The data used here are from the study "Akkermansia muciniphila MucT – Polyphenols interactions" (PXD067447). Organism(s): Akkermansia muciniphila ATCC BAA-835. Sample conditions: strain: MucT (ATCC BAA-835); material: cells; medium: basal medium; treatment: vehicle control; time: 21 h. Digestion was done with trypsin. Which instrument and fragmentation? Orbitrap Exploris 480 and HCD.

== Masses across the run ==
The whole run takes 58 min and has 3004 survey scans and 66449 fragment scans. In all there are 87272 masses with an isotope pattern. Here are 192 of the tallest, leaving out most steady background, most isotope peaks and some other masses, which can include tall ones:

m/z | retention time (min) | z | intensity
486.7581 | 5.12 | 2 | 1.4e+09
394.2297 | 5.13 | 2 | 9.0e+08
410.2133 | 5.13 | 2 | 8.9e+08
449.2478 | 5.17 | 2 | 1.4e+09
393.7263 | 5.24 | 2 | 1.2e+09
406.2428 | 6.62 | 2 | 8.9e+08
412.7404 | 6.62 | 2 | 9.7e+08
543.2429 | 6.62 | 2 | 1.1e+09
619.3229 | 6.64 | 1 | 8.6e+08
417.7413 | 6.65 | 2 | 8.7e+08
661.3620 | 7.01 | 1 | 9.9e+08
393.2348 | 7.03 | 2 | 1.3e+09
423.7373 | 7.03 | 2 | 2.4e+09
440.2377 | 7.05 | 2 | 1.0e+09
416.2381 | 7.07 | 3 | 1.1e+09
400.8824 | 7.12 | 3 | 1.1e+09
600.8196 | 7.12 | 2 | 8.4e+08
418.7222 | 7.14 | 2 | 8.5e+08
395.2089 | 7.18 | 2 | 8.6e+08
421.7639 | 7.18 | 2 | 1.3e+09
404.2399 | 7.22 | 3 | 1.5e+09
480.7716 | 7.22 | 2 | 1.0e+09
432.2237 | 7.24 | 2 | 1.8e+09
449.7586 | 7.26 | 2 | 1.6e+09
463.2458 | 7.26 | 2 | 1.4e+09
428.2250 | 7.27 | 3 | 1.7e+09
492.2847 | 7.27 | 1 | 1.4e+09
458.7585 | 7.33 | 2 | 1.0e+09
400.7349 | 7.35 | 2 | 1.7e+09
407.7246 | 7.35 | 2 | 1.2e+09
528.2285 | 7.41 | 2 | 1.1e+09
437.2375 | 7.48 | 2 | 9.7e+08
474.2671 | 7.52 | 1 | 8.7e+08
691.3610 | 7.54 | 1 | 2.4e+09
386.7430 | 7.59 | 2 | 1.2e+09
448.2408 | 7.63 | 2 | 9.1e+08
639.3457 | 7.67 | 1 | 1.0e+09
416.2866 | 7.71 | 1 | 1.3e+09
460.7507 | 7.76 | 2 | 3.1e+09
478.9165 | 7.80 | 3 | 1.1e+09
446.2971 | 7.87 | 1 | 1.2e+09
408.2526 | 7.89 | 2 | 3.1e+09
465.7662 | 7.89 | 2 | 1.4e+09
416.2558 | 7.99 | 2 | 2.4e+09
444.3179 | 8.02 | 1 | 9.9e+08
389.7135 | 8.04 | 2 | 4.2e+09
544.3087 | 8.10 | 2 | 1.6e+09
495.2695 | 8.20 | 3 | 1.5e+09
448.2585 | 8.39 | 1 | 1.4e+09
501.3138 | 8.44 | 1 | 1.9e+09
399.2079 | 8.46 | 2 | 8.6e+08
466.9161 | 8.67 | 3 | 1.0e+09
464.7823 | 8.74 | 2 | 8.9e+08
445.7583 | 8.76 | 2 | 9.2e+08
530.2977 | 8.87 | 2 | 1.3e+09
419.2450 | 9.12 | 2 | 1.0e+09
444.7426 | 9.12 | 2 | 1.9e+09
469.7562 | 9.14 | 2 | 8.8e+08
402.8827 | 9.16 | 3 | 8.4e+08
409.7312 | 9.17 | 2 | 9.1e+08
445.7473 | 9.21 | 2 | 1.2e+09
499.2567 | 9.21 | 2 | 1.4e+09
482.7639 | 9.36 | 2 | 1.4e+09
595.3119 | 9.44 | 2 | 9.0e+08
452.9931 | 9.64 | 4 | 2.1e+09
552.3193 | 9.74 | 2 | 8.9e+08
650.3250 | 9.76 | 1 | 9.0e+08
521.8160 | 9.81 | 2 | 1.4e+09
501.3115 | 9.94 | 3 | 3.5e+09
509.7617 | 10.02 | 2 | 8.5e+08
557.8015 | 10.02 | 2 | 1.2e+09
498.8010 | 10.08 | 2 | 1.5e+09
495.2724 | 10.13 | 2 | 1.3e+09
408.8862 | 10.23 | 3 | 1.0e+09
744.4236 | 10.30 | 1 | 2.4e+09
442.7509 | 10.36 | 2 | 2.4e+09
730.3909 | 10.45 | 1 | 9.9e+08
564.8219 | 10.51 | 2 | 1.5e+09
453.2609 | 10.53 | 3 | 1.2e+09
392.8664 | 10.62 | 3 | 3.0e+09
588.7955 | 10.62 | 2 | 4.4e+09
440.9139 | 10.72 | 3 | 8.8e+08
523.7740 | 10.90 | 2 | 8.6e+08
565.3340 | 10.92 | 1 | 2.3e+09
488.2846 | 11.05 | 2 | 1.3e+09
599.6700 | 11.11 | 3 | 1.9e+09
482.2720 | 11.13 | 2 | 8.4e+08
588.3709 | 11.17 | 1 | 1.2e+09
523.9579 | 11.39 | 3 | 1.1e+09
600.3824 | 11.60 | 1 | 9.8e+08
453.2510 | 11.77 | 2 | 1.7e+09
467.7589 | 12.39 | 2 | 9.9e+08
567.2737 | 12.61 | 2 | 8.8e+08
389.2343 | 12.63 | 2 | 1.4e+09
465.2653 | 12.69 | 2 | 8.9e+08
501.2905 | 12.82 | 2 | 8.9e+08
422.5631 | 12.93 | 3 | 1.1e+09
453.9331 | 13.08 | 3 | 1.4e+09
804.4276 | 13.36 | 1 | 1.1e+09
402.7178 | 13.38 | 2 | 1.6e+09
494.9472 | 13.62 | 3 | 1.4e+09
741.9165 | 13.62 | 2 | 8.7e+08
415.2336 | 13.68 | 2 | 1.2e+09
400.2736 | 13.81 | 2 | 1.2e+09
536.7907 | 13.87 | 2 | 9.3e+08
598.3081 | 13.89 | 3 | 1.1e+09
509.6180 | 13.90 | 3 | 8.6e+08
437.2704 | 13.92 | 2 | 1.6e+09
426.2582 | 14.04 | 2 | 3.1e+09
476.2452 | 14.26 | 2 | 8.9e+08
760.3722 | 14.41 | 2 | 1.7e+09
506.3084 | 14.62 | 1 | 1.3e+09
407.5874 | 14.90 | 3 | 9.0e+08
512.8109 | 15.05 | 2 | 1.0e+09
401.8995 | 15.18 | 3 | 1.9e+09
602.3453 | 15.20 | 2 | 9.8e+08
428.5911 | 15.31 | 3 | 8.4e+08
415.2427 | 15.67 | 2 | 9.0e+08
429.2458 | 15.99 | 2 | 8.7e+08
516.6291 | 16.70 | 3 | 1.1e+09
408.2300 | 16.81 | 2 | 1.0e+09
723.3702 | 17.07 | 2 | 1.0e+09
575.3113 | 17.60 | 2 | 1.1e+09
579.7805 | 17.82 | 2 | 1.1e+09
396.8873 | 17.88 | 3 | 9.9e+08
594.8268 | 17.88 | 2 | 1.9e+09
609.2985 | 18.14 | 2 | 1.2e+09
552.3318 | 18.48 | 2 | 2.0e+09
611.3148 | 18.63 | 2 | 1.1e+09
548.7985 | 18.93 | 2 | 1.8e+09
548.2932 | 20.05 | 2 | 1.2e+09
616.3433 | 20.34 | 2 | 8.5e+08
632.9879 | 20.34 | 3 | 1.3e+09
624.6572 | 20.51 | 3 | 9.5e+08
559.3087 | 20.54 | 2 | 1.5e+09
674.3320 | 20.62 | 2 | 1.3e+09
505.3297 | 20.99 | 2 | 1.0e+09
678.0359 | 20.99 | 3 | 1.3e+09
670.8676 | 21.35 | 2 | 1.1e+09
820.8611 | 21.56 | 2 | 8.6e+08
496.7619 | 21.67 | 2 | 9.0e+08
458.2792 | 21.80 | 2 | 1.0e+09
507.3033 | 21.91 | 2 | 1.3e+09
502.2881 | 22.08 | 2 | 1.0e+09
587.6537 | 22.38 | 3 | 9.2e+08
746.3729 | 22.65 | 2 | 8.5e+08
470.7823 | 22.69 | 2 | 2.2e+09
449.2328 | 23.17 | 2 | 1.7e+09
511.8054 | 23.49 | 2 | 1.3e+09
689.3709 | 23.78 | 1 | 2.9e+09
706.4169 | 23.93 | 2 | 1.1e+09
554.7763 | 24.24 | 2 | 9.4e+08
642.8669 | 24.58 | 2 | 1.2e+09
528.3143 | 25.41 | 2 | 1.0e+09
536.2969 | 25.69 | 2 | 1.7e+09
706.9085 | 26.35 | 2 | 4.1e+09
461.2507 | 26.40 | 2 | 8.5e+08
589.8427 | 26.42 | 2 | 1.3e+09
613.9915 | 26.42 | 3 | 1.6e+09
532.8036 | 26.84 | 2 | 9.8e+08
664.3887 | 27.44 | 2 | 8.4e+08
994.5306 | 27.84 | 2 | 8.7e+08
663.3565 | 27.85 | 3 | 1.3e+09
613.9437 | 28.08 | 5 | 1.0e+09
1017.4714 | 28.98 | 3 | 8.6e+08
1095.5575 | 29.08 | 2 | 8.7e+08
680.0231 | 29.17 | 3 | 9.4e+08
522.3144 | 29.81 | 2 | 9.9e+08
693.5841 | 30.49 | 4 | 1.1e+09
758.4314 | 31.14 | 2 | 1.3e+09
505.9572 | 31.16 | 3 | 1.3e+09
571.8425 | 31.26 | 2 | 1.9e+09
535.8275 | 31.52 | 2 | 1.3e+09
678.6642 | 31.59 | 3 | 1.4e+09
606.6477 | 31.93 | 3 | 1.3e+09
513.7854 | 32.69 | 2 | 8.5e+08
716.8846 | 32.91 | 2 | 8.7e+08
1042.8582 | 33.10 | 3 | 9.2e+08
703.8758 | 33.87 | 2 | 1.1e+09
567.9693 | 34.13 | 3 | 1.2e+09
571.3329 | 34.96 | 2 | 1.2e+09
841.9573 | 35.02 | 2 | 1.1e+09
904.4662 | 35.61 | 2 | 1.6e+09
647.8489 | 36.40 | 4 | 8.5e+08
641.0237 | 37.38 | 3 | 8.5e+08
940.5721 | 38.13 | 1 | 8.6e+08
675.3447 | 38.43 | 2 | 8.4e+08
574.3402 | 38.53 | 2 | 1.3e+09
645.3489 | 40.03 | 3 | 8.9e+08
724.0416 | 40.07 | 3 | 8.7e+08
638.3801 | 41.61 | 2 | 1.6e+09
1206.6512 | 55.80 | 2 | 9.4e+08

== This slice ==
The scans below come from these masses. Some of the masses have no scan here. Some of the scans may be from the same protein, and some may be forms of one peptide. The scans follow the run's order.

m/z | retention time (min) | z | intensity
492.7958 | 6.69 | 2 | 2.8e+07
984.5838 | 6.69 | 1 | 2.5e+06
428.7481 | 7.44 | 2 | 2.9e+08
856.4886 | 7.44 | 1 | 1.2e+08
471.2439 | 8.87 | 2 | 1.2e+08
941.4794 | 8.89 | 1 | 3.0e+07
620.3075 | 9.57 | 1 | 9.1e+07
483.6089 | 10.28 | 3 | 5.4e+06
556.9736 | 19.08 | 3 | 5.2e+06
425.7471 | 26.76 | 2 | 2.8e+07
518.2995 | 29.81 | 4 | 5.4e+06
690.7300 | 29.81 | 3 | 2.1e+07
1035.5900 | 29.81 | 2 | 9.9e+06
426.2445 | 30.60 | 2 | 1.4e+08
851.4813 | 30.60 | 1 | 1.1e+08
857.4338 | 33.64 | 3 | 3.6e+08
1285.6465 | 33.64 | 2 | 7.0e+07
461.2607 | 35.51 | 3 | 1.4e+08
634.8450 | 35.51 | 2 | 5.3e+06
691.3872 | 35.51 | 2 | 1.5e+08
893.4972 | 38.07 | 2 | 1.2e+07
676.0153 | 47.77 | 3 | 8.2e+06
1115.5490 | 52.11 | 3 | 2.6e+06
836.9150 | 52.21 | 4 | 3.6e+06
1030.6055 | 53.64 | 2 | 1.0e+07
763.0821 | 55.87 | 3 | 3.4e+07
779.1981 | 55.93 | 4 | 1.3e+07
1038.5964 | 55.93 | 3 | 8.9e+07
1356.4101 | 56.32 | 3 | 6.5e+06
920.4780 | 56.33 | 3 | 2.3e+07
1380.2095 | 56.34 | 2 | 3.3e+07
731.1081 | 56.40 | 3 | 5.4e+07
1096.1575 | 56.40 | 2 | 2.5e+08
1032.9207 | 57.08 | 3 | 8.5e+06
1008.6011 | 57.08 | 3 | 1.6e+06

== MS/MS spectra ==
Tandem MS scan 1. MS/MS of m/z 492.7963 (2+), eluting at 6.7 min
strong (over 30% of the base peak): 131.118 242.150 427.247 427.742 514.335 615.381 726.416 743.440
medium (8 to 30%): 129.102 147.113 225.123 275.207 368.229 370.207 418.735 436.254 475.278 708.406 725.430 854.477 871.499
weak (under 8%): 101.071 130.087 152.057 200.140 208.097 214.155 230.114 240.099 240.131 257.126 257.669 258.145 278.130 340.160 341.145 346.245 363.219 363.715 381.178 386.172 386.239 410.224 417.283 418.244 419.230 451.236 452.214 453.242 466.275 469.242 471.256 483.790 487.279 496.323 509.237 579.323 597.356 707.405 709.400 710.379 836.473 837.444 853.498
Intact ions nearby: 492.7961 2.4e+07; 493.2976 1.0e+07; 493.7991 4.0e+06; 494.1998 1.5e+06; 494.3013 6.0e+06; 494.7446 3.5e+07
Shortlist:
- IQQTPAAKK | confident, 99%
Assignments: 101.071 Q immonium | 129.102 y1-H2O | 130.087 y1-NH3 | 147.113 y1 | 200.140 int(AK) | 214.155 a2 | 225.123 b2-NH3 | 230.114 int(QT) | 242.150 b2 | 257.126 int(QQ) | 257.669 y5^2+ | 275.207 y2 | 346.245 y3 | 363.219 y7-H2O^2+ | 363.715 y7-NH3^2+ | 368.229 int(PAAK) | 370.207 b3 | 417.283 y4 | 427.247 y8-H2O^2+ | 427.742 y8-NH3^2+ | 436.254 y8^2+ | 453.242 b4-H2O | 471.256 b4 | 483.790 precursor-H2O^2+ | 514.335 y5 | 615.381 y6 | 710.379 b7 | 725.430 y7-H2O | 726.416 y7-NH3 | 743.440 y7 | 854.477 y8-NH3 | 871.499 y8

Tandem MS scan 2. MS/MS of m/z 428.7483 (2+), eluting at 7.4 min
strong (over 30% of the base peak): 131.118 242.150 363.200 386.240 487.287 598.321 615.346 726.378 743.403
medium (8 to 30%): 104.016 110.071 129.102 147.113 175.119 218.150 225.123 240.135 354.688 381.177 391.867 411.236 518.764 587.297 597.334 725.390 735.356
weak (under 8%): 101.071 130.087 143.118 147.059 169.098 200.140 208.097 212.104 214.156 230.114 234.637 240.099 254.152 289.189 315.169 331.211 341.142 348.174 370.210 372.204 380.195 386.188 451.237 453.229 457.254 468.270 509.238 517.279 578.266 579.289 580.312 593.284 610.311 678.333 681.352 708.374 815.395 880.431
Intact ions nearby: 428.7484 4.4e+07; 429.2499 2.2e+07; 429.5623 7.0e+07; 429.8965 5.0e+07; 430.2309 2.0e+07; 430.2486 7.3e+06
Against scan 1, the neutral mass is about 128.10 Da lighter. The peaks in common include scan 1's b2, b3 and y1. Moved by the same mass: scan 1's y3 to 218.150 (y2 here), y4 to 289.189 (y3 here), y5 to 386.240 (y4 here), y6 to 487.287 (y5 here), y7 to 615.346 (y6 here).
Shortlist:
- IQQTPAAK | confident, 99%
Assignments: 101.071 Q immonium | 129.102 y1-H2O | 130.087 y1-NH3 | 147.113 y1 | 169.098 int(PA) | 200.140 y2-H2O | 212.104 int(QT-H2O) | 214.156 a2 | 218.150 y2 | 225.123 b2-NH3 | 230.114 int(QT) | 240.135 int(PAA) | 242.150 b2 | 289.189 y3 | 363.200 y7-H2O^2+ | 370.210 b3 | 372.204 y7^2+ | 386.240 y4 | 487.287 y5 | 597.334 y6-H2O | 598.321 y6-NH3 | 615.346 y6 | 725.390 y7-H2O | 726.378 y7-NH3 | 743.403 y7

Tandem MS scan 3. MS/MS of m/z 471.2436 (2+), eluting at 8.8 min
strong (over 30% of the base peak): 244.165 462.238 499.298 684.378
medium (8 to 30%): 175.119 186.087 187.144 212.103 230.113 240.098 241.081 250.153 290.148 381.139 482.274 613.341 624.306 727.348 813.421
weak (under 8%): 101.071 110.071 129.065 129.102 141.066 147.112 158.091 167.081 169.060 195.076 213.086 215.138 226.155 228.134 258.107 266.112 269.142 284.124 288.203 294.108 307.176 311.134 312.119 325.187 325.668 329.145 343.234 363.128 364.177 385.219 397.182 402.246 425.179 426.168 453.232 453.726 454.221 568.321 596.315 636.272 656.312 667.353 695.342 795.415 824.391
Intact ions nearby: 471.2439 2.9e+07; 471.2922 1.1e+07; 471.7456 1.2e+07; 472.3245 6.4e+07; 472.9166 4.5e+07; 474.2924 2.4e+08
Shortlist:
- QEANPNLR | confident, 99%
Assignments: 101.071 a1 | 158.091 y1-NH3 | 175.119 y1 | 186.087 int(AN) | 212.103 int(NP) | 228.134 int(NL) | 230.113 a2 | 240.098 b2-H2O | 241.081 b2-NH3 | 250.153 y4^2+ | 258.107 b2 | 288.203 y2 | 307.176 y5^2+ | 311.134 b3-H2O | 312.119 b3-NH3 | 325.187 int(PNL) | 329.145 b3 | 385.219 y3-NH3 | 397.182 int(ANPN) | 402.246 y3 | 425.179 b4-H2O | 462.238 precursor-H2O^2+ | 482.274 y4-NH3 | 499.298 y4 | 596.315 y5-NH3 | 613.341 y5 | 636.272 b6-H2O | 667.353 y6-NH3 | 684.378 y6 | 795.415 y7-H2O | 813.421 y7

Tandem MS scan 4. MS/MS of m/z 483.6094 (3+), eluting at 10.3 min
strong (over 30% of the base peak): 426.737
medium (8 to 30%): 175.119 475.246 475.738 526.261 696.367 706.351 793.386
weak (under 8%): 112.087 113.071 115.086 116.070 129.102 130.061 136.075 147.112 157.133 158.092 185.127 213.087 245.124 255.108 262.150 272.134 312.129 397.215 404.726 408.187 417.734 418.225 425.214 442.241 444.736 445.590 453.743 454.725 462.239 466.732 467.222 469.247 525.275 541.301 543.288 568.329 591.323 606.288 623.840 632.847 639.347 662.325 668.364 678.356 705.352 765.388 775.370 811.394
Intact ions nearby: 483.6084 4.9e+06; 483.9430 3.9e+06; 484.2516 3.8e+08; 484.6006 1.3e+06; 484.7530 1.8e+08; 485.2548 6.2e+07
Shortlist:
- LAEYQEKAQKLK | fairly confident, 90%
Assignments: 129.102 y1-H2O | 136.075 Y immonium | 147.112 y1 | 157.133 a2 | 185.127 b2 | 568.329 y9^2+ | 623.840 y10-H2O^2+ | 632.847 y10^2+ | 668.364 y11^2+
Probably mixed in: DRGLTYSR (2+, m/z 484.25): 175.119 y1 | 262.150 y2 | 272.134 b2 | 425.214 y3 | 442.241 b4 | 526.261 y4 | 543.288 b5 | 639.347 y5 | 696.367 y6 | 706.351 b6 | 793.386 b7

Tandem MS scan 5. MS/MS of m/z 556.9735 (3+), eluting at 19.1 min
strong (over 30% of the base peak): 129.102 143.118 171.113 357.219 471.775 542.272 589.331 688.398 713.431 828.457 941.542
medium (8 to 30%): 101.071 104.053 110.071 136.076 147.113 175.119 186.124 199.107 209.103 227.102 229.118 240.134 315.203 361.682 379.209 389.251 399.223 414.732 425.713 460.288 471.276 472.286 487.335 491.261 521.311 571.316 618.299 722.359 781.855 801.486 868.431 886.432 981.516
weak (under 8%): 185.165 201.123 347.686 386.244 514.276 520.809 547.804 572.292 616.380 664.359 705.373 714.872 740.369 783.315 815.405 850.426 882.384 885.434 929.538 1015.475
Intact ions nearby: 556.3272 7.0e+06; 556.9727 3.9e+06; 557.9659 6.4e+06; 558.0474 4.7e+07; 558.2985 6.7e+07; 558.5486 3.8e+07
Shortlist:
- AHGLYPTQIVEAGKGK | confident, 99%
Assignments: 101.071 Q immonium | 110.071 H immonium | 129.102 y1-H2O | 136.076 Y immonium | 147.113 y1 | 186.124 y2-H2O | 209.103 b2 | 315.203 y3-NH3 | 361.682 b7-H2O^2+ | 379.209 b4 | 389.251 y4 | 425.713 b8-H2O^2+ | 460.288 y5 | 491.261 b9^2+ | 514.276 a5 | 542.272 b5 | 571.316 y6-H2O | 589.331 y6 | 688.398 y7 | 722.359 b7-H2O | 740.369 b7 | 801.486 y8 | 850.426 b8-H2O | 868.431 b8 | 929.538 y9 | 981.516 b9
Probably mixed in: AVIDPEKIAR (2+, m/z 556.33): 171.113 b2 | 175.119 y1 | 399.223 b4 | 487.335 y4 | 616.380 y5 | 713.431 y6 | 828.457 y7 | 941.542 y8

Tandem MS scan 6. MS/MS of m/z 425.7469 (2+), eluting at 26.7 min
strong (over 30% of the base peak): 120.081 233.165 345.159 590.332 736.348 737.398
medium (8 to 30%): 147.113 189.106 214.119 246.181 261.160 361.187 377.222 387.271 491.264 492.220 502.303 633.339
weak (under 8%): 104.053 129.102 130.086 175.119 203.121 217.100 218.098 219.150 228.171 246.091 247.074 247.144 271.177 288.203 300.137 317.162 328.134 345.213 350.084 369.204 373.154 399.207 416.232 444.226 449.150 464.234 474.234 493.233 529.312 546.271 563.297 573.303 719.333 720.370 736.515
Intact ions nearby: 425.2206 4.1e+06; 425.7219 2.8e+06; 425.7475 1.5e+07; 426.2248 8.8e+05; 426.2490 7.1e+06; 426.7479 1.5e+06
Shortlist:
- LFVNMVK | confident, 99%
Assignments: 104.053 M immonium | 120.081 F immonium | 129.102 y1-H2O | 130.086 y1-NH3 | 147.113 y1 | 214.119 int(VN) | 218.098 int(NM-CO) | 219.150 int(FV-CO) | 228.171 y2-H2O | 233.165 a2 | 246.091 int(NM) | 246.181 y2 | 247.144 int(FV) | 261.160 b2 | 345.159 int(VNM) | 361.187 int(FVN) | 369.204 y6^2+ | 377.222 y3 | 444.226 int(VNMV) | 474.234 y4-NH3 | 491.264 y4 | 573.303 y5-NH3 | 590.332 y5 | 720.370 y6-NH3 | 737.398 y6

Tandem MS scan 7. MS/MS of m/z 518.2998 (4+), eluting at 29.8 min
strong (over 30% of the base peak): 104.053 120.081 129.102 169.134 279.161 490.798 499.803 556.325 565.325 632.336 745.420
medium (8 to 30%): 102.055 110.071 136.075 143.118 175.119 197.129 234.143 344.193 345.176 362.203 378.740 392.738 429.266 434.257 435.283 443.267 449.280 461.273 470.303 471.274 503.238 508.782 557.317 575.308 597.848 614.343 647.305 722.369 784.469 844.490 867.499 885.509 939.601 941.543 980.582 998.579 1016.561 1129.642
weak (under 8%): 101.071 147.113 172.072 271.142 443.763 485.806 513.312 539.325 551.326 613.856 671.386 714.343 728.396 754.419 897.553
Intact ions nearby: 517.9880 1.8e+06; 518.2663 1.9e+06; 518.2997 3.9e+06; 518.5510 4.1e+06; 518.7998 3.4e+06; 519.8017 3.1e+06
Shortlist:
- RKIDSALLTMPVIGNVQSK | confident, 99%
Assignments: 101.071 Q immonium | 104.053 M immonium | 129.102 y1-H2O | 147.113 y1 | 169.134 int(PV-CO) | 172.072 int(GN) | 197.129 int(PV) | 234.143 y2 | 271.142 int(GNV) | 344.193 y3-H2O | 345.176 y3-NH3 | 362.203 y3 | 392.738 b7^2+ | 443.267 y4-H2O | 449.280 b8^2+ | 461.273 y4 | 471.274 y9^2+ | 490.798 b9-H2O^2+ | 499.803 b9^2+ | 513.312 b4 | 556.325 b10-H2O^2+ | 565.325 b10^2+ | 613.856 b11^2+ | 632.336 y6 | 671.386 b6 | 728.396 y7-NH3 | 745.420 y7 | 784.469 b7 | 844.490 y8 | 897.553 b8 | 941.543 y9 | 980.582 b9-H2O | 1129.642 b10

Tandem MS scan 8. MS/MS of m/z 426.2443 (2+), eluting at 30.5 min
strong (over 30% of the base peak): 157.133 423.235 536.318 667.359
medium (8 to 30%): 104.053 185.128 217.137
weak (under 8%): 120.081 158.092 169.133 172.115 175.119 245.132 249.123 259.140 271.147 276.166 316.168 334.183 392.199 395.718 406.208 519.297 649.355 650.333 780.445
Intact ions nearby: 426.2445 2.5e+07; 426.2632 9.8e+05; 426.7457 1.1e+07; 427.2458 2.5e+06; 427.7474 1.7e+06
Shortlist:
- ALMIFTR | confident, 99%
Assignments: 104.053 M immonium | 120.081 F immonium | 157.133 a2 | 158.092 y1-NH3 | 175.119 y1 | 185.128 b2 | 217.137 int(LM-CO) | 245.132 int(LM) | 249.123 int(FT) | 259.140 y2-NH3 | 276.166 y2 | 316.168 b3 | 334.183 y5^2+ | 392.199 int(MIF) | 406.208 y3-NH3 | 423.235 y3 | 519.297 y4-NH3 | 536.318 y4 | 649.355 y5-H2O | 650.333 y5-NH3 | 667.359 y5 | 780.445 y6

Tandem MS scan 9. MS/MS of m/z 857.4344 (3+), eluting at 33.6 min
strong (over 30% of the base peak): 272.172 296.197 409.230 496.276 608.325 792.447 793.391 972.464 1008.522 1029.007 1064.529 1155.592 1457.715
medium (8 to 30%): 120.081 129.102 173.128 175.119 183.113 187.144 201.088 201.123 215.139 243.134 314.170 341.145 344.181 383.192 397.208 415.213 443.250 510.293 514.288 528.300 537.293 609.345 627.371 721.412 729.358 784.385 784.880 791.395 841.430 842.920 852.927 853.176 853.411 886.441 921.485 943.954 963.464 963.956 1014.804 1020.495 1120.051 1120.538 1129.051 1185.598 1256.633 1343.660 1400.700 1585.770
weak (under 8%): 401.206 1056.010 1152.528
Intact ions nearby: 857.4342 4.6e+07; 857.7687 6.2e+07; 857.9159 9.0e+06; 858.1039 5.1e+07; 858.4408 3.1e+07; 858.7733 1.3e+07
Shortlist:
- VTIEALGDSVQGGSTFSEALAQHPR | confident, 99%
Assignments: 120.081 F immonium | 173.128 a2 | 175.119 y1 | 183.113 b2-H2O | 187.144 int(TI-CO) | 201.088 int(EA) | 201.123 b2 | 215.139 int(TI) | 243.134 int(IE) | 272.172 y2 | 296.197 b3-H2O | 314.170 int(IEA) | 344.181 int(TIE) | 401.206 int(SEAL) | 409.230 y3 | 443.250 b4 | 496.276 b5-H2O | 514.288 b5 | 537.293 y4 | 608.325 y5 | 627.371 b6 | 721.412 y6 | 729.358 y14^2+ | 784.385 y15-H2O^2+ | 784.880 y15-NH3^2+ | 792.447 y7 | 793.391 y15^2+ | 842.920 y16^2+ | 921.485 y8 | 943.954 y18^2+ | 963.464 y19-H2O^2+ | 963.956 y19-NH3^2+ | 972.464 y19^2+ | 1008.522 y9 | 1020.495 y20-NH3^2+ | 1029.007 y20^2+ | 1056.010 y21-NH3^2+ | 1064.529 y21^2+ | 1120.051 y22-H2O^2+ | 1120.538 y22-NH3^2+ | 1129.051 y22^2+ | 1155.592 y10 | 1185.598 y23^2+ | 1256.633 y11 | 1343.660 y12 | 1400.700 y13 | 1457.715 y14 | 1585.770 y15

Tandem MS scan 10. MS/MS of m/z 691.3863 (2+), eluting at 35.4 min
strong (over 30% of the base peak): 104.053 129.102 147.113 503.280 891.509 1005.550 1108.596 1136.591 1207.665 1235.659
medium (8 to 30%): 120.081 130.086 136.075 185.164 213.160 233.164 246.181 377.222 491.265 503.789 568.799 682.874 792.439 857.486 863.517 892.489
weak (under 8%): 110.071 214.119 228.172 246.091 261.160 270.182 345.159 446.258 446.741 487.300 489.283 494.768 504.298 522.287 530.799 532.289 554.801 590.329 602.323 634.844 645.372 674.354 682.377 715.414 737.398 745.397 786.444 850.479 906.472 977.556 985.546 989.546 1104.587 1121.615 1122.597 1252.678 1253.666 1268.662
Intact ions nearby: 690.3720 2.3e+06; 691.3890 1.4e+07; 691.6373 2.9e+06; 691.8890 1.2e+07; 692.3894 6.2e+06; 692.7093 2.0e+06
Relative to scan 6, this peptide measures about 531.28 Da heavier. The peaks in common include that scan's b2, y1, y2, y3, y4, y5 and y6. Shifted by that mass, divided by the ion's charge: scan 6's y6^2+ to 634.844 (y10^2+ here).
Shortlist:
- IFDRLFVNMVK | confident, 99%
Assignments: 104.053 M immonium | 120.081 F immonium | 129.102 y1-H2O | 130.086 y1-NH3 | 147.113 y1 | 214.119 int(VN) | 228.172 y2-H2O | 233.164 a2 | 246.091 int(NM) | 246.181 y2 | 261.160 b2 | 345.159 int(VNM) | 377.222 y3 | 446.258 b7^2+ | 491.265 y4 | 494.768 b8-NH3^2+ | 503.280 b8^2+ | 532.289 b4 | 568.799 b9^2+ | 590.329 y5 | 634.844 y10^2+ | 645.372 b5 | 682.377 precursor-H2O^2+ | 682.874 precursor-NH3^2+ | 737.398 y6 | 792.439 b6 | 850.479 y7 | 863.517 a7 | 891.509 b7 | 977.556 a8 | 1005.550 b8 | 1104.587 y9-NH3 | 1108.596 a9 | 1121.615 y9 | 1136.591 b9 | 1207.665 a10 | 1235.659 b10

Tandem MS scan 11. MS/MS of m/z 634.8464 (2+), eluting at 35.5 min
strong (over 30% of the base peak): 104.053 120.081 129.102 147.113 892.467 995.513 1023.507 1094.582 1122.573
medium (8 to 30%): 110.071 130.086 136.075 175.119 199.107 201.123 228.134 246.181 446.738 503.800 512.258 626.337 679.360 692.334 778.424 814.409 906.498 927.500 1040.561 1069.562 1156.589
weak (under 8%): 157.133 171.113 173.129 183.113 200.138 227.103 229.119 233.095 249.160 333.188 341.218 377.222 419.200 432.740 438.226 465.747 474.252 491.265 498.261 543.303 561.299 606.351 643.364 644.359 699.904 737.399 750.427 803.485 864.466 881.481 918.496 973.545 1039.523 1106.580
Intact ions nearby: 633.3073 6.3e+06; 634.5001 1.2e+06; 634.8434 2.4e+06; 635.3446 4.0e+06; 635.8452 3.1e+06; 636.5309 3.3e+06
Compared with scan 10, this peptide measures about 113.08 Da lighter. The two peak together, so the shorter may have broken off the longer in the ion source. Recurring here: that scan's y1, y2, y3, y4 and y6. Moved by the same mass, divided by the ion's charge: scan 10's b4 to 419.200 (b3 here), b6 to 679.360 (b5 here), b7 to 778.424 (b6 here), b8 to 892.467 (b7 here), b8^2+ to 446.738 (b7^2+ here).
Shortlist:
- FDRLFVNMVK | confident, 99%
Assignments: 104.053 M immonium | 120.081 F immonium | 129.102 y1-H2O | 130.086 y1-NH3 | 147.113 y1 | 246.181 y2 | 377.222 y3 | 419.200 b3 | 438.226 b7-NH3^2+ | 446.738 b7^2+ | 491.265 y4 | 503.800 y8^2+ | 512.258 b8^2+ | 626.337 precursor-NH3^2+ | 679.360 b5 | 737.399 y6 | 750.427 a6 | 778.424 b6 | 864.466 a7 | 892.467 b7 | 995.513 a8 | 1023.507 b8 | 1094.582 a9 | 1122.573 b9

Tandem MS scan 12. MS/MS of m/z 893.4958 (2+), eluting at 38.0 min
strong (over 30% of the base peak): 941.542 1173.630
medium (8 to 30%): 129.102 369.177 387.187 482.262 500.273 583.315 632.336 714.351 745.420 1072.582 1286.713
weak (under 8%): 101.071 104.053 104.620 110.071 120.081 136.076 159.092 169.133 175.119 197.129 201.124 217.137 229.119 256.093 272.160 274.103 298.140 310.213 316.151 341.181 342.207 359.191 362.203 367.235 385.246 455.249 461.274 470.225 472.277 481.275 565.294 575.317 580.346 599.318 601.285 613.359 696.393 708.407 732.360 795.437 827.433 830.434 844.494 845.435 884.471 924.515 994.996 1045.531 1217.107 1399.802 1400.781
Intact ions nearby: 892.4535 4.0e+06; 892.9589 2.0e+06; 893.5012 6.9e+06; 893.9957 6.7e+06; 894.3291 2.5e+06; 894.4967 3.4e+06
Against scan 7, this peptide measures about 284.19 Da lighter. The peaks in common include that scan's y3, y4, y6, y7, y8 and y9. Moved by the same mass: that scan's b4 to 229.119 (b2 here), b6 to 387.187 (b4 here), b7 to 500.273 (b5 here), b8 to 613.359 (b6 here), b10 to 845.435 (b8 here).
Shortlist:
- IDSALLTMPVIGNVQSK | confident, 99%
Assignments: 101.071 Q immonium | 104.053 M immonium | 129.102 y1-H2O | 169.133 int(PV-CO) | 197.129 int(PV) | 201.124 a2 | 229.119 b2 | 256.093 int(DSA-H2O) | 272.160 int(SAL) | 274.103 int(DSA) | 298.140 b3-H2O | 310.213 int(PVI) | 316.151 b3 | 359.191 a4 | 362.203 y3 | 367.235 int(PVIG) | 369.177 b4-H2O | 385.246 int(SALL) | 387.187 b4 | 461.274 y4 | 472.277 a5 | 481.275 int(PVIGN) | 482.262 b5-H2O | 500.273 b5 | 575.317 y5 | 580.346 int(PVIGNV) | 613.359 b6 | 632.336 y6 | 696.393 b7-H2O | 745.420 y7 | 827.433 b8-H2O | 844.494 y8 | 845.435 b8 | 924.515 y9-NH3 | 941.542 y9 | 1072.582 y10 | 1173.630 y11 | 1286.713 y12 | 1399.802 y13

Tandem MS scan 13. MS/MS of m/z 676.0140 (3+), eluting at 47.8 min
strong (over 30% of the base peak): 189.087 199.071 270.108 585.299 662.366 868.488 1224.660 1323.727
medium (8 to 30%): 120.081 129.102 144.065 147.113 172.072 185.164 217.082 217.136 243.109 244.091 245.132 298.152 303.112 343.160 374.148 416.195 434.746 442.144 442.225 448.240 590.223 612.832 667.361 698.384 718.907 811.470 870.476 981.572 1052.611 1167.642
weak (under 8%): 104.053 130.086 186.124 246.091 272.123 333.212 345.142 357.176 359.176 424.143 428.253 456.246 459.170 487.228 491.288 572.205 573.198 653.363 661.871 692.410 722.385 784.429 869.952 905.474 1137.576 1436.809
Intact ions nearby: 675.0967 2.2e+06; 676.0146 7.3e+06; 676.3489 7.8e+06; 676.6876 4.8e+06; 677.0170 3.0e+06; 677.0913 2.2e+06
Shortlist:
- DTAGNMIVGDAIGLIHDSVK | confident, 99%
Assignments: 104.053 M immonium | 129.102 y1-H2O | 130.086 y1-NH3 | 147.113 y1 | 172.072 int(GN) | 189.087 a2 | 199.071 b2-H2O | 217.082 b2 | 217.136 int(MI-CO) | 243.109 int(AGN) | 244.091 int(GDA) | 245.132 int(MI) | 246.091 int(NM) | 270.108 b3-H2O | 272.123 int(VGD) | 303.112 int(GNM) | 333.212 y3 | 343.160 int(VGDA) | 345.142 b4 | 357.176 int(GDAI) | 359.176 int(NMI) | 374.148 int(AGNM) | 416.195 int(GNMI) | 434.746 y8^2+ | 448.240 y4 | 491.288 y9^2+ | 573.198 b6-NH3 | 585.299 y5 | 590.223 b6 | 612.832 y12^2+ | 653.363 y13-H2O^2+ | 662.366 y13^2+ | 698.384 y6 | 718.907 y14^2+ | 784.429 y15^2+ | 811.470 y7 | 868.488 y8 | 905.474 y18^2+ | 981.572 y9 | 1052.611 y10 | 1167.642 y11 | 1224.660 y12 | 1323.727 y13 | 1436.809 y14

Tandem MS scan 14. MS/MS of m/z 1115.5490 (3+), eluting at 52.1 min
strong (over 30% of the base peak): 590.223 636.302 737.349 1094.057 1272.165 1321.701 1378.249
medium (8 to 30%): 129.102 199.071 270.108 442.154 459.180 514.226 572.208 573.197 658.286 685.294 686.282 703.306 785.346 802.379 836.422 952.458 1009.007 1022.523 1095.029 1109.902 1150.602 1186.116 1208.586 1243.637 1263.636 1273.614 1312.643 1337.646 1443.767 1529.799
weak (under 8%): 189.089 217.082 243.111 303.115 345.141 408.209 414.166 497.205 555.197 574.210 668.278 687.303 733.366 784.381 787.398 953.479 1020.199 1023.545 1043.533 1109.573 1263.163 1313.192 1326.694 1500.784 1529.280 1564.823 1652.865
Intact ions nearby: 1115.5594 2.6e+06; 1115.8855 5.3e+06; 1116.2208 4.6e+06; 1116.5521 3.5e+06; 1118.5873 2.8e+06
Compared with scan 13, the neutral mass is about 1318.60 Da heavier. Shared peaks include that scan's b2, b4 and b6. Moved by the same mass, divided by the ion's charge: that scan's y8^2+ to 1094.057 (y21^2+ here), y9^2+ to 1150.602 (y22^2+ here).
Shortlist:
- DTAGNMIVGDAIGLIHDSVKEGESVVTPMSSSK | confident, 99%
Assignments: 129.102 y1-H2O | 189.089 a2 | 199.071 b2-H2O | 217.082 b2 | 243.111 int(AGN) | 270.108 b3-H2O | 303.115 int(GNM) | 345.141 b4 | 408.209 y4 | 442.154 b5-NH3 | 459.180 b5 | 572.208 b6-H2O | 573.197 b6-NH3 | 590.223 b6 | 636.302 y6 | 685.294 b7-H2O | 686.282 b7-NH3 | 703.306 b7 | 733.366 y14^2+ | 737.349 y7 | 784.381 b8-H2O | 785.346 b8-NH3 | 802.379 b8 | 836.422 y8 | 952.458 y18^2+ | 1009.007 y19^2+ | 1022.523 y10 | 1043.533 y31^3+ | 1094.057 y21^2+ | 1150.602 y22^2+ | 1186.116 y23^2+ | 1208.586 y12 | 1243.637 y24^2+ | 1263.636 y25-NH3^2+ | 1337.646 y13 | 1500.784 y29^2+ | 1529.280 y30^2+

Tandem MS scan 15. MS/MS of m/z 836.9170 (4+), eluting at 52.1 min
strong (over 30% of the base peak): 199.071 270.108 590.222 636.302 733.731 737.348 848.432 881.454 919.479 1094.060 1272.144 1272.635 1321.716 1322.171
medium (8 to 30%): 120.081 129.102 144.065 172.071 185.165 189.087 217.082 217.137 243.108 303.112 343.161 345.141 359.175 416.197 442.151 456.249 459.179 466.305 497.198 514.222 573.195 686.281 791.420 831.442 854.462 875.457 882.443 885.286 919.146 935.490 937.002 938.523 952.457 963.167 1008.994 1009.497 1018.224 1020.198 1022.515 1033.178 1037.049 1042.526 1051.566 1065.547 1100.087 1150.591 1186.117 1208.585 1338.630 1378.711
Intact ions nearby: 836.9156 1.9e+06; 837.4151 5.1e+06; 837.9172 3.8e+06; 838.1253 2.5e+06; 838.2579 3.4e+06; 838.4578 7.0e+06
The same neutral mass as scan 14, at another charge and at about the same time. Shared peaks include scan 14's y7, y10, y12, y18^2+, y19^2+, y21^2+, y22^2+ and y23^2+.
Shortlist:
- DTAGNMIVGDAIGLIHDSVKEGESVVTPMSSSK | confident, 99%
Assignments: 129.102 y1-H2O | 172.071 int(GN) | 189.087 a2 | 199.071 b2-H2O | 217.082 b2 | 243.108 int(AGN) | 270.108 b3-H2O | 303.112 int(GNM) | 343.161 int(VGDA) | 345.141 b4 | 359.175 int(NMI) | 416.197 int(GNMI) | 442.151 b5-NH3 | 459.179 b5 | 573.195 b6-NH3 | 590.222 b6 | 636.302 y6 | 686.281 b7-NH3 | 737.348 y7 | 848.432 y25^3+ | 881.454 y26^3+ | 919.146 y27^3+ | 919.479 y27^3+ M+1 | 935.490 y9 | 952.457 y18^2+ | 1008.994 y19^2+ | 1009.497 y19^2+ M+1 | 1022.515 y10 | 1065.547 y20^2+ | 1094.060 y21^2+ | 1150.591 y22^2+ | 1186.117 y23^2+ | 1208.585 y12 | 1272.144 y25^2+ | 1272.635 y25^2+ M+1

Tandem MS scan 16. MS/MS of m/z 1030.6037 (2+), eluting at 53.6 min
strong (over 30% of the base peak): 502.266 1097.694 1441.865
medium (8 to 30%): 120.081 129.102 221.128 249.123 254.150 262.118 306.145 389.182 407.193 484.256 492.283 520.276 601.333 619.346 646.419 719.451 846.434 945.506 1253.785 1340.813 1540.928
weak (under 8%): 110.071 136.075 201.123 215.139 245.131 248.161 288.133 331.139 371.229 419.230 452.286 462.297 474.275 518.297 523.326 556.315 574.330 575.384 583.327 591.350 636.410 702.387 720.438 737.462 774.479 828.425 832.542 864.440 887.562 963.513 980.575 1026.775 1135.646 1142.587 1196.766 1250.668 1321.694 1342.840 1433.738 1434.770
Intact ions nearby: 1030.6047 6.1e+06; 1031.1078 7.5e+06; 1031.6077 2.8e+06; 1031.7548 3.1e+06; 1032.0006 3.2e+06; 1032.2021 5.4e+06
Shortlist:
- TFGTLVTSGVPILQALTITK | confident, 99%
Assignments: 120.081 F immonium | 129.102 y1-H2O | 201.123 int(VT) | 215.139 int(TL) | 221.128 a2 | 248.161 y2 | 249.123 b2 | 254.150 int(GVP) | 288.133 b3-H2O | 306.145 b3 | 371.229 int(GTLV) | 389.182 b4-H2O | 407.193 b4 | 419.230 int(FGTL) | 452.286 int(PILQ) | 462.297 y4 | 492.283 a5 | 502.266 b5-H2O | 520.276 b5 | 523.326 int(PILQA) | 575.384 y5 | 591.350 a6 | 601.333 b6-H2O | 619.346 b6 | 636.410 int(PILQAL) | 646.419 y6 | 702.387 b7-H2O | 774.479 y7 | 846.434 b9-H2O | 864.440 b9 | 887.562 y8 | 945.506 b10-H2O | 963.513 b10 | 1097.694 y10 | 1196.766 y11 | 1253.785 y12 | 1340.813 y13 | 1441.865 y14 | 1540.928 y15

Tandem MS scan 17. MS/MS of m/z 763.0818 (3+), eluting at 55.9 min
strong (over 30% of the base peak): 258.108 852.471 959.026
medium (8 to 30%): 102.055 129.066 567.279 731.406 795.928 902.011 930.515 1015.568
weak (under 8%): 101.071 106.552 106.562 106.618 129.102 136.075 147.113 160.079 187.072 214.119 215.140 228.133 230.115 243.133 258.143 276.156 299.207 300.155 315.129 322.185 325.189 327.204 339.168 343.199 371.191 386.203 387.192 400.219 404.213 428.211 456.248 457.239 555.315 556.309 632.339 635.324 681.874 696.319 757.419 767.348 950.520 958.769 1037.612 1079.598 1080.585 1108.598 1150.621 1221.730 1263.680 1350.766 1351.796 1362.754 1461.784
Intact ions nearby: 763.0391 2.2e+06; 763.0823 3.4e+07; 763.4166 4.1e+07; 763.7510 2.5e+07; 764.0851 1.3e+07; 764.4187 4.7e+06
Shortlist:
- AGELGGVLEVVLNRLAEYQEK | confident, 99%
Assignments: 101.071 a2 | 102.055 E immonium | 129.066 b2 | 129.102 y1-H2O | 136.075 Y immonium | 147.113 y1 | 187.072 int(GE) | 214.119 int(GGV) | 215.140 int(EL-CO) | 228.133 int(LN) | 230.115 a3 | 243.133 int(EL) | 258.108 b3 | 258.143 y2-H2O | 276.156 y2 | 300.155 int(GEL) | 327.204 int(VLN) | 343.199 a4 | 371.191 b4 | 386.203 y3-H2O | 387.192 y3-NH3 | 400.219 a5 | 404.213 y3 | 428.211 b5 | 567.279 y4 | 632.339 y10^2+ | 681.874 y11^2+ | 696.319 y5 | 731.406 y12^2+ | 767.348 y6 | 795.928 y13^2+ | 852.471 y14^2+ | 902.011 y15^2+ | 930.515 y16^2+ | 950.520 y17-NH3^2+ | 959.026 y17^2+ | 1015.568 y18^2+ | 1108.598 y20^2+ | 1263.680 y10

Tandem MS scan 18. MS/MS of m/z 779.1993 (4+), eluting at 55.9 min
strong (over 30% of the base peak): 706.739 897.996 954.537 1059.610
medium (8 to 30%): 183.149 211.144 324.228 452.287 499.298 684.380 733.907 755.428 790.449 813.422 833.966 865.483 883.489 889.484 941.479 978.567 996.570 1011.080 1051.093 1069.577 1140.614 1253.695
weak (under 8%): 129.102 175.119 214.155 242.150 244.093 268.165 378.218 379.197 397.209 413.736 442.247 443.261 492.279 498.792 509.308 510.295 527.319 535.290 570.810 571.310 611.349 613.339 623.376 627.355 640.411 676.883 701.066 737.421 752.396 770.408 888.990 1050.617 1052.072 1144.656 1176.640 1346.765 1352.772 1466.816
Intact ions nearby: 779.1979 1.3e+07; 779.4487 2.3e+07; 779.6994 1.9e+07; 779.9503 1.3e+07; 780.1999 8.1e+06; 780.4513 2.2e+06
Compared with scan 3, this peptide measures about 2172.30 Da heavier. Shared peaks include that scan's y1, y4, y5, y6 and y7.
Shortlist:
- QLATLIDAGLPLLQSLNVLAKQEANPNLR | confident, 99%
Assignments: 175.119 y1 | 183.149 int(LP-CO) | 211.144 int(LP) | 214.155 a2 | 242.150 b2 | 244.093 int(DAG) | 268.165 int(GLP) | 324.228 int(LPL) | 397.209 b4-NH3 | 452.287 int(PLLQ) | 499.298 y4 | 509.308 b5-H2O | 510.295 b5-NH3 | 527.319 b5 | 535.290 y9^2+ | 570.810 y10^2+ | 571.310 y10^2+ M+1 | 613.339 y5 | 623.376 b6-NH3 | 627.355 y11^2+ | 676.883 y12^2+ | 684.380 y6 | 706.739 y19^3+ | 733.907 y13^2+ | 737.421 b7-H2O | 755.428 b7 | 790.449 y14^2+ | 813.422 y7 | 833.966 y15^2+ | 865.483 b9-H2O | 883.489 b9 | 888.990 y16-H2O^2+ | 889.484 y16-NH3^2+ | 897.996 y16^2+ | 941.479 y8 | 954.537 y17^2+ | 978.567 b10-H2O | 996.570 b10 | 1011.080 y18^2+ | 1051.093 y19-NH3^2+ | 1059.610 y19^2+ | 1069.577 y9 | 1140.614 y10 | 1144.656 y21^2+ | 1253.695 y11 | 1352.772 y12 | 1466.816 y13

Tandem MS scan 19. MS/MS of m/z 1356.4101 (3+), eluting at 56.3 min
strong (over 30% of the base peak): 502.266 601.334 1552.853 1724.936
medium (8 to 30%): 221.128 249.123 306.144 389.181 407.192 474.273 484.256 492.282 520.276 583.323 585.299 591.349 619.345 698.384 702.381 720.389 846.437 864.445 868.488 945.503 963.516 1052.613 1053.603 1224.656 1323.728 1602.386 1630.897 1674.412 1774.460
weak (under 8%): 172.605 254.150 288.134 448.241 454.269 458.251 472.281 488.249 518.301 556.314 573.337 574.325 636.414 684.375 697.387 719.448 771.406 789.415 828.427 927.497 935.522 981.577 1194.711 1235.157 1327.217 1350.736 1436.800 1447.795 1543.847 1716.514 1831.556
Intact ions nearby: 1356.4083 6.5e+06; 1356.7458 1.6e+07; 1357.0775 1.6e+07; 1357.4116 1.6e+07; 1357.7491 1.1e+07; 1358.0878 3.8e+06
Relative to scan 16, the neutral mass is about 2007.02 Da heavier. Shared peaks include scan 16's b2, b3, b4, b5, b6, b9 and b10.
Shortlist:
- TFGTLVTSGVPILQALTITKDTAGNMIVGDAIGLIHDSVK | confident, 99%
Assignments: 221.128 a2 | 249.123 b2 | 254.150 int(GVP) | 288.134 b3-H2O | 306.144 b3 | 389.181 b4-H2O | 407.192 b4 | 448.241 y4 | 492.282 a5 | 502.266 b5-H2O | 518.301 y10-NH3^2+ | 520.276 b5 | 585.299 y5 | 591.349 a6 | 601.334 b6-H2O | 619.345 b6 | 698.384 y6 | 702.381 b7-H2O | 720.389 b7 | 789.415 b8-H2O | 846.437 b9-H2O | 864.445 b9 | 868.488 y8 | 935.522 a10 | 945.503 b10-H2O | 963.516 b10 | 981.577 y9 | 1052.613 y10 | 1224.656 y12 | 1235.157 y24^2+ | 1323.728 y13 | 1327.217 y26^2+ | 1350.736 precursor-NH3^3+ | 1436.800 y14 | 1447.795 y28^2+ | 1552.853 y30^2+ | 1602.386 y31^2+ | 1630.897 y32^2+ | 1674.412 y33^2+ | 1724.936 y34^2+ | 1774.460 y35^2+

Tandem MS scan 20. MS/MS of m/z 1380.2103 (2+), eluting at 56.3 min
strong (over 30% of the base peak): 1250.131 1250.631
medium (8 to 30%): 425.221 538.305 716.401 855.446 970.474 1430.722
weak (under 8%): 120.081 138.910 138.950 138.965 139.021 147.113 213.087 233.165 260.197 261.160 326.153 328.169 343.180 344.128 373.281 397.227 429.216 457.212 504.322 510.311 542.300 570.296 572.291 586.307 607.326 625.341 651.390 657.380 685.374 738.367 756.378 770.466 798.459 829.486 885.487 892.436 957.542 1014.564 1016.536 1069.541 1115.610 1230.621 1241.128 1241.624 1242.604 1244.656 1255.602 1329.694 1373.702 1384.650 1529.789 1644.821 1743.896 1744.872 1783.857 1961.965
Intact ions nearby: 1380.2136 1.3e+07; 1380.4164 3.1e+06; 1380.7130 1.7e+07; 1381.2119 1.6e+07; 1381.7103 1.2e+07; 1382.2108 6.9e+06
Shortlist:
- LFPPMVISMVDVGEETGQLPDMLLK | confident, 99%
Assignments: 120.081 F immonium | 147.113 y1 | 213.087 int(PD) | 233.165 a2 | 260.197 y2 | 261.160 b2 | 326.153 int(PPM) | 328.169 int(PMV) | 344.128 int(PDM) | 373.281 y3 | 425.221 int(PPMV) | 457.212 int(LPDM) | 504.322 y4 | 538.305 int(PPMVI) | 570.296 int(PDMLL) | 586.307 b5 | 625.341 int(PPMVIS) | 657.380 a6 | 685.374 b6 | 716.401 y6 | 770.466 a7 | 798.459 b7 | 829.486 y7 | 885.487 b8 | 957.542 y8 | 1014.564 y9 | 1016.536 b9 | 1230.621 b11 | 1241.128 y23-H2O^2+ | 1241.624 y23-NH3^2+ | 1244.656 y11 | 1250.131 y23^2+ | 1250.631 y23^2+ M+1 | 1329.694 b12 | 1373.702 y12 | 1430.722 y13 | 1529.789 y14 | 1743.896 y16 | 1961.965 y18

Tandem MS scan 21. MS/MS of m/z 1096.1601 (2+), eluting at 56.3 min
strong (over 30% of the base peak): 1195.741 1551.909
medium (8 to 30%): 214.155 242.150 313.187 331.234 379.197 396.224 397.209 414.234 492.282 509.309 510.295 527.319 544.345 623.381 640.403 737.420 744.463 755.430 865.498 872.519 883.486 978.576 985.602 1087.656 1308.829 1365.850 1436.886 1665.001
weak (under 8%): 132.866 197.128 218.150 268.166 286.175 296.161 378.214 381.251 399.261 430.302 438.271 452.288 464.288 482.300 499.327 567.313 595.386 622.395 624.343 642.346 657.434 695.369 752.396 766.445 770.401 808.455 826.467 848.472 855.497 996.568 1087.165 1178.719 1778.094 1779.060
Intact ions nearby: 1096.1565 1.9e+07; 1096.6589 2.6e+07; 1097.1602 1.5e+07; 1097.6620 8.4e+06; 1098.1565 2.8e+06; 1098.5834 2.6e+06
Against scan 18, this peptide measures about 922.46 Da lighter. Recurring here: scan 18's b2, b5, b7, b9 and b10. Shifted by that mass: that scan's y10 to 218.150 (y2 here), y11 to 331.234 (y3 here), y12 to 430.302 (y4 here), y13 to 544.345 (y5 here).
Shortlist:
- QLATLIDAGLPLLQSLNVLAK | confident, 99%
Assignments: 214.155 a2 | 218.150 y2 | 242.150 b2 | 268.166 int(GLP) | 286.175 int(LAT) | 296.161 b3-NH3 | 313.187 b3 | 331.234 y3 | 381.251 int(GLPL) | 396.224 b4-H2O | 397.209 b4-NH3 | 399.261 int(LATL) | 414.234 b4 | 430.302 y4 | 452.288 int(PLLQ) | 499.327 a5 | 509.309 b5-H2O | 510.295 b5-NH3 | 527.319 b5 | 544.345 y5 | 622.395 b6-H2O | 623.381 b6-NH3 | 640.403 b6 | 657.434 y6 | 737.420 b7-H2O | 744.463 y7 | 755.430 b7 | 808.455 b8-H2O | 826.467 b8 | 855.497 y8-NH3 | 872.519 y8 | 883.486 b9 | 985.602 y9 | 996.568 b10 | 1178.719 y11-NH3 | 1195.741 y11 | 1308.829 y12 | 1365.850 y13 | 1436.886 y14 | 1551.909 y15 | 1665.001 y16 | 1778.094 y17

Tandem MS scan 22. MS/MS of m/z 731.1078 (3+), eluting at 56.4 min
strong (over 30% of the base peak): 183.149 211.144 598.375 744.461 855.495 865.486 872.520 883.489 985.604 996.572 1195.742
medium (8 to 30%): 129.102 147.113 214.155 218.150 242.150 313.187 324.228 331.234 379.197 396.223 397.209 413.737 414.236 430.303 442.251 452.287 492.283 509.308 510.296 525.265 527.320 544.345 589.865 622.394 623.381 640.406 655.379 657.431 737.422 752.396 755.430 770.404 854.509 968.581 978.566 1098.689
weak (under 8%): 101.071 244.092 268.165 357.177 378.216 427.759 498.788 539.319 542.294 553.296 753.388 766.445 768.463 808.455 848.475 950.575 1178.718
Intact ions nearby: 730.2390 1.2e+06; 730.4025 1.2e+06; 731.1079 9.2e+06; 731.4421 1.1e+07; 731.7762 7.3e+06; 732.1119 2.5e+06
The same neutral mass as scan 21, at another charge and at about the same time. Recurring here: scan 21's y3, y4, y5, y6, y7, y8, y9 and y11.
Shortlist:
- QLATLIDAGLPLLQSLNVLAK | confident, 99%
Assignments: 101.071 a1 | 129.102 y1-H2O | 147.113 y1 | 183.149 int(LP-CO) | 211.144 int(LP) | 214.155 a2 | 218.150 y2 | 242.150 b2 | 244.092 int(DAG) | 268.165 int(GLP) | 313.187 b3 | 324.228 int(LPL) | 331.234 y3 | 357.177 int(IDAG) | 396.223 b4-H2O | 397.209 b4-NH3 | 414.236 b4 | 427.759 y8-H2O^2+ | 430.303 y4 | 452.287 int(PLLQ) | 509.308 b5-H2O | 510.296 b5-NH3 | 527.320 b5 | 539.319 int(PLLQS) | 544.345 y5 | 589.865 y11-NH3^2+ | 598.375 y11^2+ | 622.394 b6-H2O | 623.381 b6-NH3 | 640.406 b6 | 657.431 y6 | 737.422 b7-H2O | 744.461 y7 | 755.430 b7 | 808.455 b8-H2O | 854.509 y8-H2O | 855.495 y8-NH3 | 865.486 b9-H2O | 872.520 y8 | 883.489 b9 | 968.581 y9-NH3 | 978.566 b10-H2O | 985.604 y9 | 996.572 b10 | 1098.689 y10 | 1178.718 y11-NH3 | 1195.742 y11

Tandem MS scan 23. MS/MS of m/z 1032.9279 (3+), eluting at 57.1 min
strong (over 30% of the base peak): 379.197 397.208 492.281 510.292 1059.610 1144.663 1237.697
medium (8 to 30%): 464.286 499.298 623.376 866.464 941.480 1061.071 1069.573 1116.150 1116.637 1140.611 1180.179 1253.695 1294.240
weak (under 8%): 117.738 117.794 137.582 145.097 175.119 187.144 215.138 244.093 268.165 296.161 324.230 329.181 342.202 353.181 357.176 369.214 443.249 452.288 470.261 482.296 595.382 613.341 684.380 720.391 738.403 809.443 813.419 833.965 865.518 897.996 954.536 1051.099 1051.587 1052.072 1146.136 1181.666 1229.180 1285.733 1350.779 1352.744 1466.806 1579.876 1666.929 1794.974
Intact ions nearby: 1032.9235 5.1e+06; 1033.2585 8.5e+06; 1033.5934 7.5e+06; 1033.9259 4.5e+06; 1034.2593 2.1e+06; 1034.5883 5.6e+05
Compared with scan 18, the neutral mass is about 17.01 Da lighter. Recurring here: scan 18's y10, y11, y13, y15^2+, y16^2+, y17^2+, y19^2+ and y21^2+. Shifted by that mass: that scan's b9 to 866.464.
Shortlist:
- (pyro)-QLATLIDAGLPLLQSLNVLAKQEANPNLR | fairly confident, 90%
Assignments: 175.119 y1 | 187.144 int(TL-CO) | 215.138 int(TL) | 244.093 int(DAG) | 268.165 a3 | 296.161 b3 | 324.230 int(LPL) | 329.181 int(LQS) | 342.202 int(LID) | 357.176 int(IDAG) | 369.214 a4 | 379.197 b4-H2O | 397.208 b4 | 443.249 int(TLID) | 452.288 int(PLLQ) | 482.296 a5 | 492.281 b5-H2O | 499.298 y4 | 510.292 b5 | 595.382 a6 | 613.341 y5 | 623.376 b6 | 684.380 y6 | 720.391 b7-H2O | 738.403 b7 | 809.443 b8 | 813.419 y7 | 833.965 y15^2+ | 866.464 b9 | 897.996 y16^2+ | 941.480 y8 | 954.536 y17^2+ | 1051.099 y19-NH3^2+ | 1059.610 y19^2+ | 1069.573 y9 | 1116.150 y20^2+ | 1140.611 y10 | 1144.663 y21^2+ | 1180.179 y22^2+ | 1229.180 y23-NH3^2+ | 1237.697 y23^2+ | 1253.695 y11 | 1285.733 b13-NH3 | 1294.240 y24^2+ | 1350.779 y25^2+ | 1466.806 y13 | 1579.876 y14 | 1666.929 y15 | 1794.974 y16

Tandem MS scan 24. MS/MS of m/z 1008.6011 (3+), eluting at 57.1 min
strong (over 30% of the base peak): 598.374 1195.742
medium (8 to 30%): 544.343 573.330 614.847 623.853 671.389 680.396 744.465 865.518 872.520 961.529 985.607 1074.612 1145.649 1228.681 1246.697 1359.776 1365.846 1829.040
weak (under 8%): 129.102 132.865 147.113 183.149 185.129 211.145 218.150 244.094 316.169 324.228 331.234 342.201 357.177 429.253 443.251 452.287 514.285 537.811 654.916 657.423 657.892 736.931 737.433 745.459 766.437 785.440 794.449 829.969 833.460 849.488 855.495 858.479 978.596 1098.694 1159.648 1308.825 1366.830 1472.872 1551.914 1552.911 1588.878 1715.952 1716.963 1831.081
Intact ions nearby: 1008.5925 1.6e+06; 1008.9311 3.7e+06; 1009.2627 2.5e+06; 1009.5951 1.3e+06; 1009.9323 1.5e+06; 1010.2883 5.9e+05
Compared with scan 21, the neutral mass is about 832.48 Da heavier. The peaks in common include scan 21's y6, y7, y8, y9, y11, y12, y13 and y15. Shifted by that mass: scan 21's b2 to 1074.612 (b9 here), b3 to 1145.649 (b10 here), b4 to 1246.697 (b11 here), b5 to 1359.776 (b12 here), b6 to 1472.872 (b13 here).
Shortlist:
- ALMIFTRQLATLIDAGLPLLQSLNVLAK | fairly confident, 90%
Assignments: 129.102 y1-H2O | 147.113 y1 | 183.149 int(LP-CO) | 185.129 b2 | 211.145 int(LP) | 218.150 y2 | 244.094 int(DAG) | 316.169 b3 | 324.228 int(LPL) | 331.234 y3 | 342.201 int(LID) | 357.177 int(IDAG) | 429.253 b4 | 443.251 int(TLID) | 452.287 int(PLLQ) | 537.811 b9^2+ | 544.343 y5 | 573.330 b10^2+ | 598.374 y11^2+ | 614.847 b11-H2O^2+ | 623.853 b11^2+ | 654.916 y12^2+ | 657.423 y6 | 671.389 b12-H2O^2+ | 680.396 b12^2+ | 736.931 b13^2+ | 737.433 b13^2+ M+1 | 744.465 y7 | 785.440 b14-H2O^2+ | 794.449 b14^2+ | 829.969 b15^2+ | 855.495 y8-NH3 | 858.479 b16^2+ | 872.520 y8 | 961.529 b8 | 985.607 y9 | 1074.612 b9 | 1098.694 y10 | 1145.649 b10 | 1195.742 y11 | 1228.681 b11-H2O | 1246.697 b11 | 1308.825 y12 | 1359.776 b12 | 1365.846 y13 | 1472.872 b13 | 1551.914 y15 | 1552.911 y15 M+1 | 1715.952 b16 | 1716.963 b16 M+1 | 1829.040 b17

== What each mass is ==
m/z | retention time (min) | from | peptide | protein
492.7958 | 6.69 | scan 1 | IQQTPAAKK | Type II secretion system protein (B2ULL7)
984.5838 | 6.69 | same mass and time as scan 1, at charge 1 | IQQTPAAKK | Type II secretion system protein (B2ULL7)
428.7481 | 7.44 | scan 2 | IQQTPAAK | Type II secretion system protein (B2ULL7)
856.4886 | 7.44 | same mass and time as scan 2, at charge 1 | IQQTPAAK | Type II secretion system protein (B2ULL7)
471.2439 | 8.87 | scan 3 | QEANPNLR | Type II secretion system protein (B2ULL7)
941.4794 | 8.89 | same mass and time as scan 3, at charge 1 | QEANPNLR | Type II secretion system protein (B2ULL7)
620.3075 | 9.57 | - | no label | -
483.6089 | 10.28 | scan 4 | LAEYQEKAQKLK | Type II secretion system protein (B2ULL7)
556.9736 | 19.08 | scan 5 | AHGLYPTQIVEAGKGK | Type II secretion system protein (B2ULL7)
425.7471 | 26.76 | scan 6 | LFVNMVK | Type II secretion system protein (B2ULL7)
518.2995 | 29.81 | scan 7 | RKIDSALLTMPVIGNVQSK | Type II secretion system protein (B2ULL7)
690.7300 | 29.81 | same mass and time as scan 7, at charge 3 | RKIDSALLTMPVIGNVQSK | Type II secretion system protein (B2ULL7)
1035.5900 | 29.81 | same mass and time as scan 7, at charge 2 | RKIDSALLTMPVIGNVQSK | Type II secretion system protein (B2ULL7)
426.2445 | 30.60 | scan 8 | ALMIFTR | Type II secretion system protein (B2ULL7)
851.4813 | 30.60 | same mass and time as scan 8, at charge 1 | ALMIFTR | Type II secretion system protein (B2ULL7)
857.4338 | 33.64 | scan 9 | VTIEALGDSVQGGSTFSEALAQHPR | Type II secretion system protein (B2ULL7)
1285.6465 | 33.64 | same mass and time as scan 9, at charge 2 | VTIEALGDSVQGGSTFSEALAQHPR | Type II secretion system protein (B2ULL7)
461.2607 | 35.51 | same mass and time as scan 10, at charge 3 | IFDRLFVNMVK | Type II secretion system protein (B2ULL7)
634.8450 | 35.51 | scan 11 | FDRLFVNMVK | Type II secretion system protein (B2ULL7)
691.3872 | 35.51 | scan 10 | IFDRLFVNMVK | Type II secretion system protein (B2ULL7)
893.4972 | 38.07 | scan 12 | IDSALLTMPVIGNVQSK | Type II secretion system protein (B2ULL7)
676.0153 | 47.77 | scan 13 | DTAGNMIVGDAIGLIHDSVK | Type II secretion system protein (B2ULL7)
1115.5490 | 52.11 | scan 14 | DTAGNMIVGDAIGLIHDSVKEGESVVTPMSSSK | Type II secretion system protein (B2ULL7)
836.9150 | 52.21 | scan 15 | DTAGNMIVGDAIGLIHDSVKEGESVVTPMSSSK | Type II secretion system protein (B2ULL7)
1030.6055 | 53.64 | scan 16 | TFGTLVTSGVPILQALTITK | Type II secretion system protein (B2ULL7)
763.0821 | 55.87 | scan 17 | AGELGGVLEVVLNRLAEYQEK | Type II secretion system protein (B2ULL7)
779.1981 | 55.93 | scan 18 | QLATLIDAGLPLLQSLNVLAKQEANPNLR | Type II secretion system protein (B2ULL7)
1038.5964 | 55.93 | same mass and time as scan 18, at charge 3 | QLATLIDAGLPLLQSLNVLAKQEANPNLR | Type II secretion system protein (B2ULL7)
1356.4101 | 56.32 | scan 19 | TFGTLVTSGVPILQALTITKDTAGNMIVGDAIGLIHDSVK | Type II secretion system protein (B2ULL7)
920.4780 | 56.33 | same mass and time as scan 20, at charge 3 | LFPPMVISMVDVGEETGQLPDMLLK | Type II secretion system protein (B2ULL7)
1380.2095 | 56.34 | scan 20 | LFPPMVISMVDVGEETGQLPDMLLK | Type II secretion system protein (B2ULL7)
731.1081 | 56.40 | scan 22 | QLATLIDAGLPLLQSLNVLAK | Type II secretion system protein (B2ULL7)
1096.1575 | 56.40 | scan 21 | QLATLIDAGLPLLQSLNVLAK | Type II secretion system protein (B2ULL7)
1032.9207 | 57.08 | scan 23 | (pyro)-QLATLIDAGLPLLQSLNVLAKQEANPNLR | Type II secretion system protein (B2ULL7)
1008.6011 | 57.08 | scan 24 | ALMIFTRQLATLIDAGLPLLQSLNVLAK | Type II secretion system protein (B2ULL7)

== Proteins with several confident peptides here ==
- Scans 1, 2, 3, 4, 5, 6, 7, 8, 9, 10, 11, 12, 13, 14, 15, 16, 17, 18, 19, 20, 21, 22, 23 and 24: 21 peptides of Type II secretion system protein (Amuc_1584, B2ULL7). These scans cover residues 34-58, 78-175, 267-285 and 294-371 of its 422 residues.